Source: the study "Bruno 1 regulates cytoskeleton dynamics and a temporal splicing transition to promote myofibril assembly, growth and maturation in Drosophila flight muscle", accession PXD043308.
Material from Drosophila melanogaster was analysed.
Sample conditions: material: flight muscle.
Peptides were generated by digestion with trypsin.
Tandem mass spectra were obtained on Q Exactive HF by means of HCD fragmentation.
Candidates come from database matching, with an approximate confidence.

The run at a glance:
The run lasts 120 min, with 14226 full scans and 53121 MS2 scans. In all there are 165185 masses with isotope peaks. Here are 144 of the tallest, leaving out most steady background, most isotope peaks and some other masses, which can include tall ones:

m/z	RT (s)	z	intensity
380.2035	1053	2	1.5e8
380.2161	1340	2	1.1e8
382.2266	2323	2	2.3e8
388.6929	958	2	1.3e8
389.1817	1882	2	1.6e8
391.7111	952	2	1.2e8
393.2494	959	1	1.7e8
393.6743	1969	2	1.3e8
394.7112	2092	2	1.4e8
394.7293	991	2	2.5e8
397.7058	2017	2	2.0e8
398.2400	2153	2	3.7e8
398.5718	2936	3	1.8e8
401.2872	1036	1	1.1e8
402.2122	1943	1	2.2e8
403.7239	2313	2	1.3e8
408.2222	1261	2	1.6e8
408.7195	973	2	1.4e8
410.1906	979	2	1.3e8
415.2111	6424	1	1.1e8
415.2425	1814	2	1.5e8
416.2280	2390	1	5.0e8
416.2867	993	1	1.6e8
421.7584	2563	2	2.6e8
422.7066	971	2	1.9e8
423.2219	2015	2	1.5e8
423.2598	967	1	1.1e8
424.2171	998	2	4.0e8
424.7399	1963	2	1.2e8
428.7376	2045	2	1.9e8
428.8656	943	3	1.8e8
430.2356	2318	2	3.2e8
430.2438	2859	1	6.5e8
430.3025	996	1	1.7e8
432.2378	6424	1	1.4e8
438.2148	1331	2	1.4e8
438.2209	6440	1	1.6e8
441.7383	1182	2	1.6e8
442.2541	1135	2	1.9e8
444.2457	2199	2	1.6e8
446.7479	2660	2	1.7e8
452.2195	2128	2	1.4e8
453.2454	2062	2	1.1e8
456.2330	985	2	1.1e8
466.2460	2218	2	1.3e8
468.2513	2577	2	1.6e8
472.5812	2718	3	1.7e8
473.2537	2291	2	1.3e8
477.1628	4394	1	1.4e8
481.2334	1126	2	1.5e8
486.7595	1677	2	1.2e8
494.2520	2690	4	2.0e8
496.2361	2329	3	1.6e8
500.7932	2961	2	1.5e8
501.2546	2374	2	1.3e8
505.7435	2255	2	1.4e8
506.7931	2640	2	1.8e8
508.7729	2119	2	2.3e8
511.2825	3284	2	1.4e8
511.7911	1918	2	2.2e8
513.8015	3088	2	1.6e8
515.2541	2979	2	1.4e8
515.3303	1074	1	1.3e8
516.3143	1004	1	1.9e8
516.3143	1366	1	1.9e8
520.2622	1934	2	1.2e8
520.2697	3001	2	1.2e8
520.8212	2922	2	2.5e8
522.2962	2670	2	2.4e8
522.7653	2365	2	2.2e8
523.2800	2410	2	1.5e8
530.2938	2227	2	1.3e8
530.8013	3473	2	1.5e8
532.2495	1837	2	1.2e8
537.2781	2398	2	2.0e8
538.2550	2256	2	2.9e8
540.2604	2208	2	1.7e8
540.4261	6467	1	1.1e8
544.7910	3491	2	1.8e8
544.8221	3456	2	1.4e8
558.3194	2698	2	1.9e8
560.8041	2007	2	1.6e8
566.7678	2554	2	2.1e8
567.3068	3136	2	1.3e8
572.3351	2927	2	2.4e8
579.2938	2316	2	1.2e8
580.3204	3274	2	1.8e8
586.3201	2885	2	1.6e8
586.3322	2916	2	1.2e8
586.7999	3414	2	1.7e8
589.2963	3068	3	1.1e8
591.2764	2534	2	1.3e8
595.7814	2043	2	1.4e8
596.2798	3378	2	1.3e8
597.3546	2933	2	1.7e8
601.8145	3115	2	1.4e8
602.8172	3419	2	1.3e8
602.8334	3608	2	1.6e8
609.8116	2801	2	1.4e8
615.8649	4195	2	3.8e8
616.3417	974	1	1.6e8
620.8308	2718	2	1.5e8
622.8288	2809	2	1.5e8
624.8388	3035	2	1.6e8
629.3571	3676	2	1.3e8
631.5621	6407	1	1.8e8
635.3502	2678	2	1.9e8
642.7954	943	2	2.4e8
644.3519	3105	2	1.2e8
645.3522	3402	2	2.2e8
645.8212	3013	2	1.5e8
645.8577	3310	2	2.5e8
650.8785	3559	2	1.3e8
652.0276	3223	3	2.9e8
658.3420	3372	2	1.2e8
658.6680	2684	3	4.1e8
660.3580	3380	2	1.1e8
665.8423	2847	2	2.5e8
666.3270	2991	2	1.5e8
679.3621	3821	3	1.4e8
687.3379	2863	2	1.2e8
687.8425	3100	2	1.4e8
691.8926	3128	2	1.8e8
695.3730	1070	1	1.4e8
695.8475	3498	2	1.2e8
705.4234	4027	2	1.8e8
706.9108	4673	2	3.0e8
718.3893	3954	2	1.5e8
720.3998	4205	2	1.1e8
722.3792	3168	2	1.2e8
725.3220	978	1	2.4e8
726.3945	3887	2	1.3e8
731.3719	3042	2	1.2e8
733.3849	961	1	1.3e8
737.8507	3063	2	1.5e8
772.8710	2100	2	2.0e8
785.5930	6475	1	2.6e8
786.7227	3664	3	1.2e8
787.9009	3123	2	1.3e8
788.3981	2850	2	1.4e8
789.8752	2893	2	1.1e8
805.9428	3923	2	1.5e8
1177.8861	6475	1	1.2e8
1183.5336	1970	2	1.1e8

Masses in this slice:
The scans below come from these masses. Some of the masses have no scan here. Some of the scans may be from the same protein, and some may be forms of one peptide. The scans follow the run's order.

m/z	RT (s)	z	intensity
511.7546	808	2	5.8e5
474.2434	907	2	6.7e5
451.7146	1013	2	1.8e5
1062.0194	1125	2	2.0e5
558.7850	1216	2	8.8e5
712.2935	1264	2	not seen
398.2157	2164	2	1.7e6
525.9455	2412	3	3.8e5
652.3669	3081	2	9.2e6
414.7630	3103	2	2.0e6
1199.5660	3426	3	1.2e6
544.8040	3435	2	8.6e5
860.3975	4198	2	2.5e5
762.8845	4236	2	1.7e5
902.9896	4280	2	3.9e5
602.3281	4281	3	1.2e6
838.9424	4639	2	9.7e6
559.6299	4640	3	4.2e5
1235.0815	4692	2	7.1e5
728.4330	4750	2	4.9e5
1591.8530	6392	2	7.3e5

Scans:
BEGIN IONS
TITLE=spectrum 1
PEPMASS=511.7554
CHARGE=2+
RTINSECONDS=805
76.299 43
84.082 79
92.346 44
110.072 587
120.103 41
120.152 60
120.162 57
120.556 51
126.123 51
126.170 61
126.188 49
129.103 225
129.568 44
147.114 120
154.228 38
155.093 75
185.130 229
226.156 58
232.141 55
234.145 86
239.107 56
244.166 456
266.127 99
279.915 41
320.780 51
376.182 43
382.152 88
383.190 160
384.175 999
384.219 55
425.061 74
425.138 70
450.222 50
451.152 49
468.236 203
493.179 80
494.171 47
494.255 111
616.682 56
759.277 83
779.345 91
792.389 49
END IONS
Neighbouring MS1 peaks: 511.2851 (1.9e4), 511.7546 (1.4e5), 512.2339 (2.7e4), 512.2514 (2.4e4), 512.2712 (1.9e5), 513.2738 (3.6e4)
Possible sequences:
1. HQQQQEPK, probability 0.85
Source protein: Calcium-transporting ATPase (PMCA, Q59DP9)
What each peak is: 147.114 = y1 +K, 244.166 = y2 +P, 266.127 = b2 +HQ, 779.345 = b6, 129.103 = y1-H2O, 226.156 = y2-H2O, 84.082 = imm K-NH3, 110.072 = imm H

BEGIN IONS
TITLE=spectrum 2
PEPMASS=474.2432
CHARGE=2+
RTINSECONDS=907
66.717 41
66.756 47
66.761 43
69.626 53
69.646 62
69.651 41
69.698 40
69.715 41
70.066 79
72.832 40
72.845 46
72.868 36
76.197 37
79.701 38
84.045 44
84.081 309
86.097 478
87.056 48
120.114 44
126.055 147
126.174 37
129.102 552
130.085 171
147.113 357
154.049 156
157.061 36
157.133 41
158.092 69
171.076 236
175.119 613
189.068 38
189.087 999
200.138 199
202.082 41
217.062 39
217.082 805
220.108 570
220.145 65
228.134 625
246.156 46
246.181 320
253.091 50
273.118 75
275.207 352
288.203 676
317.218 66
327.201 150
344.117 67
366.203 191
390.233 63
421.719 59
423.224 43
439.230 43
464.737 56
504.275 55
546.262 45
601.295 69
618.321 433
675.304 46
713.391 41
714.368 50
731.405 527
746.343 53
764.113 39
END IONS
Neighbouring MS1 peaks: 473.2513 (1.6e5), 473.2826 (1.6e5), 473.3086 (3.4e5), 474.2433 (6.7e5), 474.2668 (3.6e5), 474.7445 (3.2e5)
Possible sequences:
1. SELNNDKK, probability 0.99
Source protein: AP complex subunit beta (AP-1-2beta, Q24253)
What each peak is: 147.113 = y1 +K, 275.207 = y2 +K, 390.233 = y3 +D, 504.275 = y4 +N, 618.321 = y5 +N, 731.405 = y6 +L, 366.203 = y6++, 217.082 = b2 +SE, 129.102 = y1-H2O, 130.085 = y1-NH3, 601.295 = y5-NH3, 713.391 = y6-H2O, 714.368 = y6-NH3, 421.719 = y7-H2O++, 189.087 = a2, 200.138 = int. LN-CO, 228.134 = int. LN, 344.117 = int. NND, 84.045 = imm E-H2O, 84.081 = imm K-NH3, 86.097 = imm L/I, 87.056 = imm N

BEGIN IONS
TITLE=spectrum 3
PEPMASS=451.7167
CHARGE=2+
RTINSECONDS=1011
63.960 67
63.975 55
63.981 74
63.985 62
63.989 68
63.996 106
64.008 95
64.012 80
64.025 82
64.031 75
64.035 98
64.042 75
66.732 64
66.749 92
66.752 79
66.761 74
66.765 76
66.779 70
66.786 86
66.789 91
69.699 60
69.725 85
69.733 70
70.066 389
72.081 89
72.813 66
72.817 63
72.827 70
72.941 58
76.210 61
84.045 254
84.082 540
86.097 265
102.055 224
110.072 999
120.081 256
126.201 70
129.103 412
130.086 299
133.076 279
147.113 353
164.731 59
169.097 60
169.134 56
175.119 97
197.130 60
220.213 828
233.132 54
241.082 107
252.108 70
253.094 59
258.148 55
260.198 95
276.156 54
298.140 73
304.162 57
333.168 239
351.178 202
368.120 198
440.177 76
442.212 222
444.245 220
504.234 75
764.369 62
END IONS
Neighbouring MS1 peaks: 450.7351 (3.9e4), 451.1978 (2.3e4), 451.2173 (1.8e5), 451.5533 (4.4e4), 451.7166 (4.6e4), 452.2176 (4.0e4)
Possible sequences: unidentified

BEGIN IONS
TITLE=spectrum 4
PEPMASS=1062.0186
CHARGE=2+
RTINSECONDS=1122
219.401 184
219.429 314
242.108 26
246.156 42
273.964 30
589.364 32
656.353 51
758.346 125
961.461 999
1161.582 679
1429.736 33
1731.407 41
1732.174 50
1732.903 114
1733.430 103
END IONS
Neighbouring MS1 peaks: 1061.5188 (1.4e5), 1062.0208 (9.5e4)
Possible sequences: no confident match

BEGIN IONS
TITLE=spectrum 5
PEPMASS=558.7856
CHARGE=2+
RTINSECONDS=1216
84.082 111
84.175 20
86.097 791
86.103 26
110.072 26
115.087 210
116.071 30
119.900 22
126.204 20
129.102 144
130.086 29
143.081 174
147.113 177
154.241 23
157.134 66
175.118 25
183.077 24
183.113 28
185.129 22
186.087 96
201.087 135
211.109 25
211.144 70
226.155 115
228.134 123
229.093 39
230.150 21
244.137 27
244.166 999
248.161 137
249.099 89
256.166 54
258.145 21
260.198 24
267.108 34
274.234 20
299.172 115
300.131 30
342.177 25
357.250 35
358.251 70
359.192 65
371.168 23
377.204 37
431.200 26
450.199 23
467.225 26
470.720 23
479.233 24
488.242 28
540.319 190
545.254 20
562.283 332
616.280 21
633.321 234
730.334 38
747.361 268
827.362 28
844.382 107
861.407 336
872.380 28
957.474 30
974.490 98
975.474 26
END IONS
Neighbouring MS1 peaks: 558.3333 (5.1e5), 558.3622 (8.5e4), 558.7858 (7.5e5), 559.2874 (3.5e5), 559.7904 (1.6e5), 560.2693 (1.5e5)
Possible sequences:
1. AALNNAGQETK, probability 0.99
Source protein: Probable methylcrotonoyl-CoA carboxylase beta chain, mitochondrial (Mccc2, Q9V9A7)
What each peak is: 147.113 = y1 +K, 248.161 = y2 +T, 377.204 = y3 +E, 562.283 = y5 +GQ, 633.321 = y6 +A, 747.361 = y7 +N, 861.407 = y8 +N, 974.490 = y9 +L, 143.081 = b2 +AA, 256.166 = b3 +L, 129.102 = y1-H2O, 130.086 = y1-NH3, 230.150 = y2-H2O, 359.192 = y3-H2O, 545.254 = y5-NH3, 730.334 = y7-NH3, 844.382 = y8-NH3, 957.474 = y9-NH3, 479.233 = y9-NH3++, 467.225 = b5-NH3, 115.087 = a2, 157.134 = int. AL-CO, 185.129 = int. AL, 186.087 = int. NA, 228.134 = int. LN, 229.093 = int. NN, 299.172 = int. ALN, 300.131 = int. NNA, 342.177 = int. LNN, 371.168 = int. NAGQ, 84.082 = imm K-NH3, 86.097 = imm L/I

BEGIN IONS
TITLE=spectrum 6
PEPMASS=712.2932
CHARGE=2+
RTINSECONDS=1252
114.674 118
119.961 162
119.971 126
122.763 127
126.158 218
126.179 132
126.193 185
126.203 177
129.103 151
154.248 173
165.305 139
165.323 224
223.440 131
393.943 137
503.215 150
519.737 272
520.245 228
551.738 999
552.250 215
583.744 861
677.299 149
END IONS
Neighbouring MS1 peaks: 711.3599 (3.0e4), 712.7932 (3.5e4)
Possible sequences: unidentified

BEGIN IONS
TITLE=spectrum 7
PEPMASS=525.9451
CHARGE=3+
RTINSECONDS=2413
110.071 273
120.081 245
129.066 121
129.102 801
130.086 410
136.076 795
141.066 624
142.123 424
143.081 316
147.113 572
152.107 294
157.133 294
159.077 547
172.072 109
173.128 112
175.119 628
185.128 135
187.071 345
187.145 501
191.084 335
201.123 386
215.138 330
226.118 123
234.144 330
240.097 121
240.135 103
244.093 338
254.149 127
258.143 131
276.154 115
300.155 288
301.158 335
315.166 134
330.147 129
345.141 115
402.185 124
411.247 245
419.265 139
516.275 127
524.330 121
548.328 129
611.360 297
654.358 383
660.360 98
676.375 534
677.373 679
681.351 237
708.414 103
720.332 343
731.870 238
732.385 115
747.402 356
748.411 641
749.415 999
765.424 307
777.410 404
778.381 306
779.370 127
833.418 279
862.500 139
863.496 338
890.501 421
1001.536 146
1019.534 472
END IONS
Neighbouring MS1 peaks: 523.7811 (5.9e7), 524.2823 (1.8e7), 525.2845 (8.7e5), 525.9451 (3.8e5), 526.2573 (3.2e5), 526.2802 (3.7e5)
Possible sequences:
1. LTGADVELTK(cam)QTDK, probability 0.70
Source protein: CG6459 protein (CG6459, A0APE4), if the peptide is right
What each peak is: 147.113 = y1 +K, 777.410 = y6, 890.501 = y7 +L, 1019.534 = y8 +E, 681.351 = y12++, 731.870 = y13++ +T, 215.138 = b2 +LT, 129.102 = y1-H2O, 130.086 = y1-NH3, 1001.536 = y8-H2O, 254.149 = b3-H2O, 187.145 = a2, 244.093 = int. GAD, 345.141 = int. QTD, 516.275 = int. TK(cam)QT

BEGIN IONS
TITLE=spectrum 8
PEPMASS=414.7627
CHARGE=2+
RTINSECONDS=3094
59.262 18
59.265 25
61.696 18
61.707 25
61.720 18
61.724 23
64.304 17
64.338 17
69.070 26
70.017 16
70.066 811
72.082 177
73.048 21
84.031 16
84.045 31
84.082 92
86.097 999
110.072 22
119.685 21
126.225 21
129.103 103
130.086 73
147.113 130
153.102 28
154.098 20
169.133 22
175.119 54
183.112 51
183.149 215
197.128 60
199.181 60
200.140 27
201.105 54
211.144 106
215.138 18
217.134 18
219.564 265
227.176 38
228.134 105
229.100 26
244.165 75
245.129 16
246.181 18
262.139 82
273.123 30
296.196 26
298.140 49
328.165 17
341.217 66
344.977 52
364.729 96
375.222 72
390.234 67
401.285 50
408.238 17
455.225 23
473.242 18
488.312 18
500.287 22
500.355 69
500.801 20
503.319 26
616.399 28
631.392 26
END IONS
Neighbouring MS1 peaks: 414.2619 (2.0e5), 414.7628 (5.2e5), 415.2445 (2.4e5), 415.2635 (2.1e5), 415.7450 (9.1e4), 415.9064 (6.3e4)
Possible sequences:
1. INLLLDK, probability 0.45
2. INLIIDK, probability 0.45
Source protein: Probable methylcrotonoyl-CoA carboxylase beta chain, mitochondrial (Mccc2, Q9V9A7)
What each peak is (best match): 147.113 = y1 +K, 262.139 = y2 +D, 375.222 = y3 +L, 488.312 = y4 +L, 228.134 = b2 +IN, 341.217 = b3 +L, 129.103 = y1-H2O, 130.086 = y1-NH3, 200.140 = a2, 84.082 = imm K-NH3, 86.097 = imm L/I

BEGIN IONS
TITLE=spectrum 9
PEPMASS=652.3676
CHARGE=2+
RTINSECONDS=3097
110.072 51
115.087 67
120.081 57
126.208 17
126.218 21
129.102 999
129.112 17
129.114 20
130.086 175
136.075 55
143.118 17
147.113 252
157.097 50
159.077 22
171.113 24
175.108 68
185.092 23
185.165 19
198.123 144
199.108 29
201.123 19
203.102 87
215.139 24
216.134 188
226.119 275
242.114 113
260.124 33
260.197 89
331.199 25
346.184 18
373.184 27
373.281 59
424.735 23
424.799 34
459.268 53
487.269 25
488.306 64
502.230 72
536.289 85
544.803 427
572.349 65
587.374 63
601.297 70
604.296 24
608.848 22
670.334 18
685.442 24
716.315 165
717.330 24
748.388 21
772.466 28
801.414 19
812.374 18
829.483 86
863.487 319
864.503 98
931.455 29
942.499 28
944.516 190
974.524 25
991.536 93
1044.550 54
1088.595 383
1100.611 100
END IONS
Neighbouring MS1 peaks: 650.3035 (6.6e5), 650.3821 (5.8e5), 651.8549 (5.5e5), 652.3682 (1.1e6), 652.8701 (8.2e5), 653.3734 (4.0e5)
Possible sequences:
1. SKPQFEVDIIK, probability 0.99
Source protein: CG6459 protein (CG6459, A0APE4)
What each peak is: 147.113 = y1 +K, 260.197 = y2 +I, 373.281 = y3 +I, 488.306 = y4 +D, 587.374 = y5 +V, 863.487 = y7 +FE, 991.536 = y8 +Q, 1088.595 = y9 +P, 544.803 = y9++, 608.848 = y10++ +K, 216.134 = b2 +SK, 931.455 = b8, 129.102 = y1-H2O, 130.086 = y1-NH3, 974.524 = y8-NH3, 487.269 = y8-H2O++, 536.289 = y9-NH3++, 198.123 = b2-H2O, 199.108 = b2-NH3, 226.119 = int. PQ, 373.184 = int. PQF, 502.230 = int. PQFE, 601.297 = int. PQFEV, 120.081 = imm F

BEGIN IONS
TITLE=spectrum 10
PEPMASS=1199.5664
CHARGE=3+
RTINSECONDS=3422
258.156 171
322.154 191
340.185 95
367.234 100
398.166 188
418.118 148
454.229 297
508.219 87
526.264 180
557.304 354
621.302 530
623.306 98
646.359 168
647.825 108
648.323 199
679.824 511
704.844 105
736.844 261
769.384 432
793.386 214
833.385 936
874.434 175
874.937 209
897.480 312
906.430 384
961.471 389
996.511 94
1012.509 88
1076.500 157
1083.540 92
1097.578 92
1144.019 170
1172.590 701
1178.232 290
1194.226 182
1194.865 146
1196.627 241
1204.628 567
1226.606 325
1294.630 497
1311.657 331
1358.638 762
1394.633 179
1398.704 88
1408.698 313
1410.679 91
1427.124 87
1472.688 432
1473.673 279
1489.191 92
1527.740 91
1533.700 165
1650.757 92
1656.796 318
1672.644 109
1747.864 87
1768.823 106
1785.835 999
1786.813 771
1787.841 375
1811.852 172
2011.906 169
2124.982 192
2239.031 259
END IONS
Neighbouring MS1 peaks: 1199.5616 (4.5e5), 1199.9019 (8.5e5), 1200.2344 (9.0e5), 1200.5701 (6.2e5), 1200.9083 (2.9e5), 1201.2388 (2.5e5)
Possible sequences:
1. VVVSFNVNHTVDSEEEPEINPNADKPDLGEM(ox)R, probability 0.99
Source protein: CG6459 protein (CG6459, A0APE4)
What each peak is: 322.154 = y2 +M(ox)R, 508.219 = y4 +GE, 621.302 = y5 +L, 833.385 = y7 +PD, 961.471 = y8 +K, 1076.500 = y9 +D, 1358.638 = y12 +PNA, 679.824 = y12++, 1472.688 = y13 +N, 736.844 = y13++, 793.386 = y14++ +I, 1811.852 = y16 +PE, 906.430 = y16++, 646.359 = b6, 996.511 = b9 +VNH, 1097.578 = b10 +T, 1196.627 = b11 +V, 1311.657 = b12 +D, 1398.704 = b13 +S, 1527.740 = b14 +E, 1656.796 = b15 +E, 1785.835 = b16 +E, 2011.906 = b18 +PE, 2124.982 = b19 +I, 2239.031 = b20 +N, 258.156 = y2-CH4SO, 557.304 = y5-CH4SO, 769.384 = y7-CH4SO, 897.480 = y8-CH4SO, 1012.509 = y9-CH4SO, 1083.540 = y10-CH4SO, 704.844 = y13-CH4SO++, 1747.864 = y16-CH4SO, 874.434 = y16-CH4SO++, 367.234 = b4-H2O, 1294.630 = b12-NH3, 647.825 = b12-NH3++, 1768.823 = b16-NH3, 1178.232 = precursor-CH4SO+++, 340.185 = int. PEI, 398.166 = int. PNAD, 454.229 = int. PEIN, 526.264 = int. PNADK, 874.937 = y16-CH4SO++ M+1

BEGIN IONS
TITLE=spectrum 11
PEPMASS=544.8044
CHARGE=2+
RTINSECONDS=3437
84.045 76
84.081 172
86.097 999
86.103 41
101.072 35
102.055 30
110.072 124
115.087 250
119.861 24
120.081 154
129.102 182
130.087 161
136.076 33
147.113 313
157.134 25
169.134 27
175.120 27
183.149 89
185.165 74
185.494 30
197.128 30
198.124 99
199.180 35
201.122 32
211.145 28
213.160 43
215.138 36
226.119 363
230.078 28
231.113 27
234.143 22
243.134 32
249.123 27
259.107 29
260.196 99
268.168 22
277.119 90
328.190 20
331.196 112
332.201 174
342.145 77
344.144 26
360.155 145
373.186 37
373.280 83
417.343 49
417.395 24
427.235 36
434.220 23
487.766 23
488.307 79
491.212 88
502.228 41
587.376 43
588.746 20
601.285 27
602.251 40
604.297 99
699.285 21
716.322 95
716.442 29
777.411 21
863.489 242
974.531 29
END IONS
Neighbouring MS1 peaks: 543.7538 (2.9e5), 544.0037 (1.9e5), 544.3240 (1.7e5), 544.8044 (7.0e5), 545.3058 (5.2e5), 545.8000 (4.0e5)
Compared with scan 9, the neutral mass is about 215.13 Da lighter. Recurring here: scan 9's y1, y2, y3, y4, y5 and y7. Moved by the same mass: scan 9's b8 to 716.322 (b6 here).
Possible sequences:
1. PQFEVDIIK, probability 0.99
Source protein: CG6459 protein (CG6459, A0APE4)
What each peak is: 147.113 = y1 +K, 260.196 = y2 +I, 373.280 = y3 +I, 488.307 = y4 +D, 587.376 = y5 +V, 863.489 = y7 +FE, 226.119 = b2 +PQ, 373.186 = b3 +F, 502.228 = b4 +E, 716.322 = b6 +VD, 129.102 = y1-H2O, 130.087 = y1-NH3, 487.766 = y8-NH3++, 198.124 = a2, 249.123 = int. FE-CO, 259.107 = int. FE-H2O, 277.119 = int. FE, 344.144 = int. EVD, 491.212 = int. FEVD, 84.045 = imm E-H2O, 84.081 = imm K-NH3, 86.097 = imm L/I, 101.072 = imm Q, 102.055 = imm E, 120.081 = imm F

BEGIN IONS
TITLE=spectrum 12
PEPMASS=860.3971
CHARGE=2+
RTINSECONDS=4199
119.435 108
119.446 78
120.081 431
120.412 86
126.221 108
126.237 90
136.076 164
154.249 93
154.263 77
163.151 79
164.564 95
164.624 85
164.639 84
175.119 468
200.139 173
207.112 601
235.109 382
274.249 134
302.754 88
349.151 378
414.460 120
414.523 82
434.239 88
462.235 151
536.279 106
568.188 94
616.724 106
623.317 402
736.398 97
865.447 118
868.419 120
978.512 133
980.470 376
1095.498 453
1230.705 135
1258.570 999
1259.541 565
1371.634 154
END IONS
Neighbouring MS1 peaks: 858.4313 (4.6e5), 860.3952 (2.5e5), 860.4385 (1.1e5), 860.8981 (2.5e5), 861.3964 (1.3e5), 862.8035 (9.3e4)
Possible sequences:
1. SFNLYDDELSFVDR, probability 0.99
Source protein: Protein farnesyltransferase/geranylgeranyltransferase type-1 subunit alpha (Fnta, Q9VR31)
What each peak is: 175.119 = y1 +R, 536.279 = y4 +FVD, 623.317 = y5 +S, 736.398 = y6 +L, 865.447 = y7 +E, 980.470 = y8 +D, 1095.498 = y9 +D, 1258.570 = y10 +Y, 1371.634 = y11 +L, 235.109 = b2 +SF, 349.151 = b3 +N, 462.235 = b4 +L, 207.112 = a2, 434.239 = a4, 120.081 = imm F, 136.076 = imm Y

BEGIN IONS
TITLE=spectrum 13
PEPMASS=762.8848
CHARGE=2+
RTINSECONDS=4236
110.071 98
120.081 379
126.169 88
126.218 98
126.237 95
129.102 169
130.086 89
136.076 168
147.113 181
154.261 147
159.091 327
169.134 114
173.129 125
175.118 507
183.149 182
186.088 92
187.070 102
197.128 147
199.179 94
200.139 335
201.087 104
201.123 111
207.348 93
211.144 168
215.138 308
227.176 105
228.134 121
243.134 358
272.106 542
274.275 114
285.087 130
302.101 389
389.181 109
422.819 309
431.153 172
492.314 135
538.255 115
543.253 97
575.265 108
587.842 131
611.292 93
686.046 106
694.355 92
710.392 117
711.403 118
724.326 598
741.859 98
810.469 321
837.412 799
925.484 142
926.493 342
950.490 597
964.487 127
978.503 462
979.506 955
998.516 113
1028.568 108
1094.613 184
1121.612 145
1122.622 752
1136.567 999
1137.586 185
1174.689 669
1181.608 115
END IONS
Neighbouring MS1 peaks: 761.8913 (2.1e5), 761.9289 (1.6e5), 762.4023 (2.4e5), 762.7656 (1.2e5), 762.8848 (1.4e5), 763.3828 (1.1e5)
Possible sequences:
1. ASMVWIIGEYAER, probability 0.90
Source protein: AP complex subunit beta (AP-1-2beta, Q24253)
What each peak is: 175.118 = y1 +R, 538.255 = y4 +YAE, 724.326 = y6 +GE, 837.412 = y7 +I, 950.490 = y8 +I, 1136.567 = y9 +W, 389.181 = b4, 575.265 = b5 +W, 272.106 = b3-H2O, 136.076 = imm Y, 159.091 = imm W

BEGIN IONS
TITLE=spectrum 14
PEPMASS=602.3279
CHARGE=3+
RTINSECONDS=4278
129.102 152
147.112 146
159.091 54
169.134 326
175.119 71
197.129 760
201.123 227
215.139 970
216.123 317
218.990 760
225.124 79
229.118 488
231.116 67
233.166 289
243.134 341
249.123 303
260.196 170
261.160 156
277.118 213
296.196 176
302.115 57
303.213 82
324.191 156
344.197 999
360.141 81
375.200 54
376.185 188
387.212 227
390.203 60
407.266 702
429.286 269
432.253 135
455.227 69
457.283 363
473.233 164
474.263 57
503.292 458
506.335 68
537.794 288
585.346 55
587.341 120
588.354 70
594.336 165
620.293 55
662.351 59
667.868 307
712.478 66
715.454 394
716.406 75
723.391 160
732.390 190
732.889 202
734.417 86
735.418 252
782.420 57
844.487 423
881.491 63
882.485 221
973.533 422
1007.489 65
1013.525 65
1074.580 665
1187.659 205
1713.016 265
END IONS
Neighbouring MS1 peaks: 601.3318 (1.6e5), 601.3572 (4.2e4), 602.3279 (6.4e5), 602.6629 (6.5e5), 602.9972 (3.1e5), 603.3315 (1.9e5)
Possible sequences:
1. ELVEFLTEEIVAERK, probability 0.99
Source protein: CG6459 protein (CG6459, A0APE4)
What each peak is: 147.112 = y1 +K, 303.213 = y2 +R, 432.253 = y3 +E, 503.292 = y4 +A, 715.454 = y6 +IV, 844.487 = y7 +E, 973.533 = y8 +E, 1074.580 = y9 +T, 537.794 = y9++, 1187.659 = y10 +L, 594.336 = y10++, 667.868 = y11++ +F, 732.390 = y12++ +E, 243.134 = b2 +EL, 129.102 = y1-H2O, 723.391 = y12-H2O++, 225.124 = b2-H2O, 324.191 = b3-H2O, 215.139 = a2, 360.141 = int. TEE, 376.185 = int. VEF, 390.203 = int. EFL, 732.889 = y12++ M+1

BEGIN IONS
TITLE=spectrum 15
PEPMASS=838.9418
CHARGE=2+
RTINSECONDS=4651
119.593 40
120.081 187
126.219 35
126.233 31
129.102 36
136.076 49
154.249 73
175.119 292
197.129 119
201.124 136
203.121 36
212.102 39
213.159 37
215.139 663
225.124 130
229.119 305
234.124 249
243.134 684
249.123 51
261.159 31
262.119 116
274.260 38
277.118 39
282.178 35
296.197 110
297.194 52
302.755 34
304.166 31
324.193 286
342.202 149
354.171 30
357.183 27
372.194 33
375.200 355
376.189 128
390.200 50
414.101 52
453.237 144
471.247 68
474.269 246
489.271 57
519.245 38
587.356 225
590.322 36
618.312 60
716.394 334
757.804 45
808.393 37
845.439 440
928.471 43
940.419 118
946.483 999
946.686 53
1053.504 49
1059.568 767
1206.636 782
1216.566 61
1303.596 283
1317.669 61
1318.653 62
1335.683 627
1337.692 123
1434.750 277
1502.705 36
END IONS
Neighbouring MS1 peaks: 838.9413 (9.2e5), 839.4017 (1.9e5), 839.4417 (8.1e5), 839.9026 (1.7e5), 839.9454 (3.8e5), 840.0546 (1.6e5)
Relative to scan 14, the neutral mass is about 128.09 Da lighter. Shared peaks include that scan's b2. Shifted by that mass: scan 14's y2 to 175.119 (y1 here), y3 to 304.166 (y2 here), y4 to 375.200 (y3 here), y6 to 587.356 (y5 here), y7 to 716.394 (y6 here).
Possible sequences:
1. ELVEFLTEEIVAER, probability 0.99
Source protein: CG6459 protein (CG6459, A0APE4)
What each peak is: 175.119 = y1 +R, 304.166 = y2 +E, 375.200 = y3 +A, 474.269 = y4 +V, 587.356 = y5 +I, 716.394 = y6 +E, 845.439 = y7 +E, 946.483 = y8 +T, 1059.568 = y9 +L, 1206.636 = y10 +F, 1335.683 = y11 +E, 1434.750 = y12 +V, 243.134 = b2 +EL, 342.202 = b3 +V, 471.247 = b4 +E, 618.312 = b5 +F, 357.183 = y3-H2O, 928.471 = y8-H2O, 1317.669 = y11-H2O, 1318.653 = y11-NH3, 225.124 = b2-H2O, 324.193 = b3-H2O, 453.237 = b4-H2O, 215.139 = a2, 590.322 = a5, 201.124 = int. VE-CO, 213.159 = int. LV, 229.119 = int. VE, 249.123 = int. EF-CO, 261.159 = int. FL, 277.118 = int. EF, 372.194 = int. EFL-H2O, 376.189 = int. VEF, 390.200 = int. EFL, 489.271 = int. LVEF, 120.081 = imm F

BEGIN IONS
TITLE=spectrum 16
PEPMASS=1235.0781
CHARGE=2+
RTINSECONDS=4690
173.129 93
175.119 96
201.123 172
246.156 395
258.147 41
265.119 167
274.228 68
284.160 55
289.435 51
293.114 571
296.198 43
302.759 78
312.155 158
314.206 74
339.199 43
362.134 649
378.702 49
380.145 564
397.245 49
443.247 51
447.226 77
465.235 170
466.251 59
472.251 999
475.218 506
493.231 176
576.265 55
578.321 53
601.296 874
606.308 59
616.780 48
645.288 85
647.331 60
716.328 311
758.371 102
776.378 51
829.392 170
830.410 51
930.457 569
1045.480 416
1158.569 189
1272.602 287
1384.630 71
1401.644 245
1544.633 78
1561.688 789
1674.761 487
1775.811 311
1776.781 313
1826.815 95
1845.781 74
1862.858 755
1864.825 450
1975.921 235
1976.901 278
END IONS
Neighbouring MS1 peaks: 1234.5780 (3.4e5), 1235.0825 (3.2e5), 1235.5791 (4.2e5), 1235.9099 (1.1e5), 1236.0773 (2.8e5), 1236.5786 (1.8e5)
Possible sequences:
1. YESIISTLC(cam)ENLDTLDEPEAR with an M+1 precursor, probability 0.99
Source protein: AP complex subunit beta (AP-1-2beta, Q24253)
What each peak is: 175.119 = y1 +R, 246.156 = y2 +A, 472.251 = y4 +PE, 601.296 = y5 +E, 716.328 = y6 +D, 829.392 = y7 +L, 930.457 = y8 +T, 1045.480 = y9 +D, 1158.569 = y10 +L, 1272.602 = y11 +N, 1401.644 = y12 +E, 1561.688 = y13 +C(cam), 1674.761 = y14 +L, 1775.811 = y15 +T, 1862.858 = y16 +S, 1975.921 = y17 +I, 293.114 = b2 +YE, 380.145 = b3 +S, 493.231 = b4 +I, 606.308 = b5 +I, 1384.630 = y12-NH3, 1544.633 = y13-NH3, 1845.781 = y16-NH3, 362.134 = b3-H2O, 475.218 = b4-H2O, 776.378 = b7-H2O, 265.119 = a2, 465.235 = a4, 578.321 = a5, 173.129 = int. SI-CO, 201.123 = int. SI, 296.198 = int. SII-H2O, 314.206 = int. SII, 443.247 = int. ESII

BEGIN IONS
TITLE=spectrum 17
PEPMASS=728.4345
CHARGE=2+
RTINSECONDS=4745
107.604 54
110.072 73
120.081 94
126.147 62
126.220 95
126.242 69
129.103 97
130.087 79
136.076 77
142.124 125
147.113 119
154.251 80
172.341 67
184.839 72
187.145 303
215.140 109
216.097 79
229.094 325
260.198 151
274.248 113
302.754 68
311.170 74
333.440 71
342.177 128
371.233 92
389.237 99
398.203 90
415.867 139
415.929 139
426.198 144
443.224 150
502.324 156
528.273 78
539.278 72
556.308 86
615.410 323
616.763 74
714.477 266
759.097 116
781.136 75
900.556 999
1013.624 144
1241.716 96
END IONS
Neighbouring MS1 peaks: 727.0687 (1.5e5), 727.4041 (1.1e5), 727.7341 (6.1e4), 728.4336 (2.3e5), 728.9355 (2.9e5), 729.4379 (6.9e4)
Possible sequences:
1. LTNNIWVLLELK, probability 0.99
Source protein: AP complex subunit beta (AP-1-2beta, Q24253)
What each peak is: 147.113 = y1 +K, 260.198 = y2 +L, 389.237 = y3 +E, 502.324 = y4 +L, 615.410 = y5 +L, 714.477 = y6 +V, 900.556 = y7 +W, 1013.624 = y8 +I, 1241.716 = y10 +NN, 215.140 = b2 +LT, 443.224 = b4 +NN, 556.308 = b5 +I, 129.103 = y1-H2O, 130.087 = y1-NH3, 371.233 = y3-H2O, 311.170 = b3-H2O, 426.198 = b4-NH3, 539.278 = b5-NH3, 187.145 = a2, 216.097 = int. TN, 229.094 = int. NN, 342.177 = int. NNI

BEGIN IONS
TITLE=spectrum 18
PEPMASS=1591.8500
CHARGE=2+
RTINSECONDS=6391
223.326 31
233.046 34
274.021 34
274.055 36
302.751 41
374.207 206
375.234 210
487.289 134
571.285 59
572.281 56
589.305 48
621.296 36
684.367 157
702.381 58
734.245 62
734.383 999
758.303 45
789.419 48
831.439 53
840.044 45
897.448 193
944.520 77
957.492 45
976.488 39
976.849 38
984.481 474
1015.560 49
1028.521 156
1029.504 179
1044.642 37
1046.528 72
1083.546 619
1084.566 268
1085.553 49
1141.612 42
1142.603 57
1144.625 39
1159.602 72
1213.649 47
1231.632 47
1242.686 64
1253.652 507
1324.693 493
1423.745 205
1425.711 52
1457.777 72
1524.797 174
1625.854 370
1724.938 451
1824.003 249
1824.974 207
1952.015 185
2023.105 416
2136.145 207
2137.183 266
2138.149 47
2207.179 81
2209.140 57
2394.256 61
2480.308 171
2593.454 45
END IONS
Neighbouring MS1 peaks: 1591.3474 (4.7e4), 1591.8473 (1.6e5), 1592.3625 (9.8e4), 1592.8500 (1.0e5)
Possible sequences: none found

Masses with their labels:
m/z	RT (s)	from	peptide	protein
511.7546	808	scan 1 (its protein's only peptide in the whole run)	HQQQQEPK	PMCA (rests on one peptide)
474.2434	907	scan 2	SELNNDKK	AP-1-2beta
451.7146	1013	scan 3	unlabelled	-
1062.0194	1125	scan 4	unlabelled	-
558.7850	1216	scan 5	AALNNAGQETK	Mccc2
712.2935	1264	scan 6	unlabelled	-
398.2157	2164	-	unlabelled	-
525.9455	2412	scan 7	LTGADVELTK(cam)QTDK (uncertain)	CG6459 protein (A0APE4), if the peptide is right
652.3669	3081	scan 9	SKPQFEVDIIK	CG6459 protein (A0APE4)
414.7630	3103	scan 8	INLLLDK (I or L uncertain)	Mccc2
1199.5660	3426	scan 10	VVVSFNVNHTVDSEEEPEINPNADKPDLGEM(ox)R	CG6459 protein (A0APE4)
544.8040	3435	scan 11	PQFEVDIIK	CG6459 protein (A0APE4)
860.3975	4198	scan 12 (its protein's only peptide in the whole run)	SFNLYDDELSFVDR	Fnta (rests on one peptide)
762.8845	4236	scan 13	ASMVWIIGEYAER	AP-1-2beta
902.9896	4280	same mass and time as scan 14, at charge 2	ELVEFLTEEIVAERK	CG6459 protein (A0APE4)
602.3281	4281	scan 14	ELVEFLTEEIVAERK	CG6459 protein (A0APE4)
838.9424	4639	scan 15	ELVEFLTEEIVAER	CG6459 protein (A0APE4)
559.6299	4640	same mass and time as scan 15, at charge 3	ELVEFLTEEIVAER	CG6459 protein (A0APE4)
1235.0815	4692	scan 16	YESIISTLC(cam)ENLDTLDEPEAR with an M+1 precursor	AP-1-2beta
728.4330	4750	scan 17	LTNNIWVLLELK	AP-1-2beta
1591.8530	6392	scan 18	unlabelled	-

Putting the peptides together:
- Scans 2, 13, 16 and 17: 4 peptides of AP complex subunit beta (AP-1-2beta, Q24253). These scans cover residues 20-27, 426-459 and 876-887 of its 921 residues.
- Scans 5 and 8: 2 peptides of Probable methylcrotonoyl-CoA carboxylase beta chain, mitochondrial (Mccc2, Q9V9A7). These scans cover residues 86-92 and 562-572 of its 578 residues.
- Scans 9, 10, 11, 14 and 15: 5 peptides of CG6459 protein (CG6459, A0APE4). These scans cover residues 72-86 and 120-162 of its 263 residues. Scan 7 may belong here too.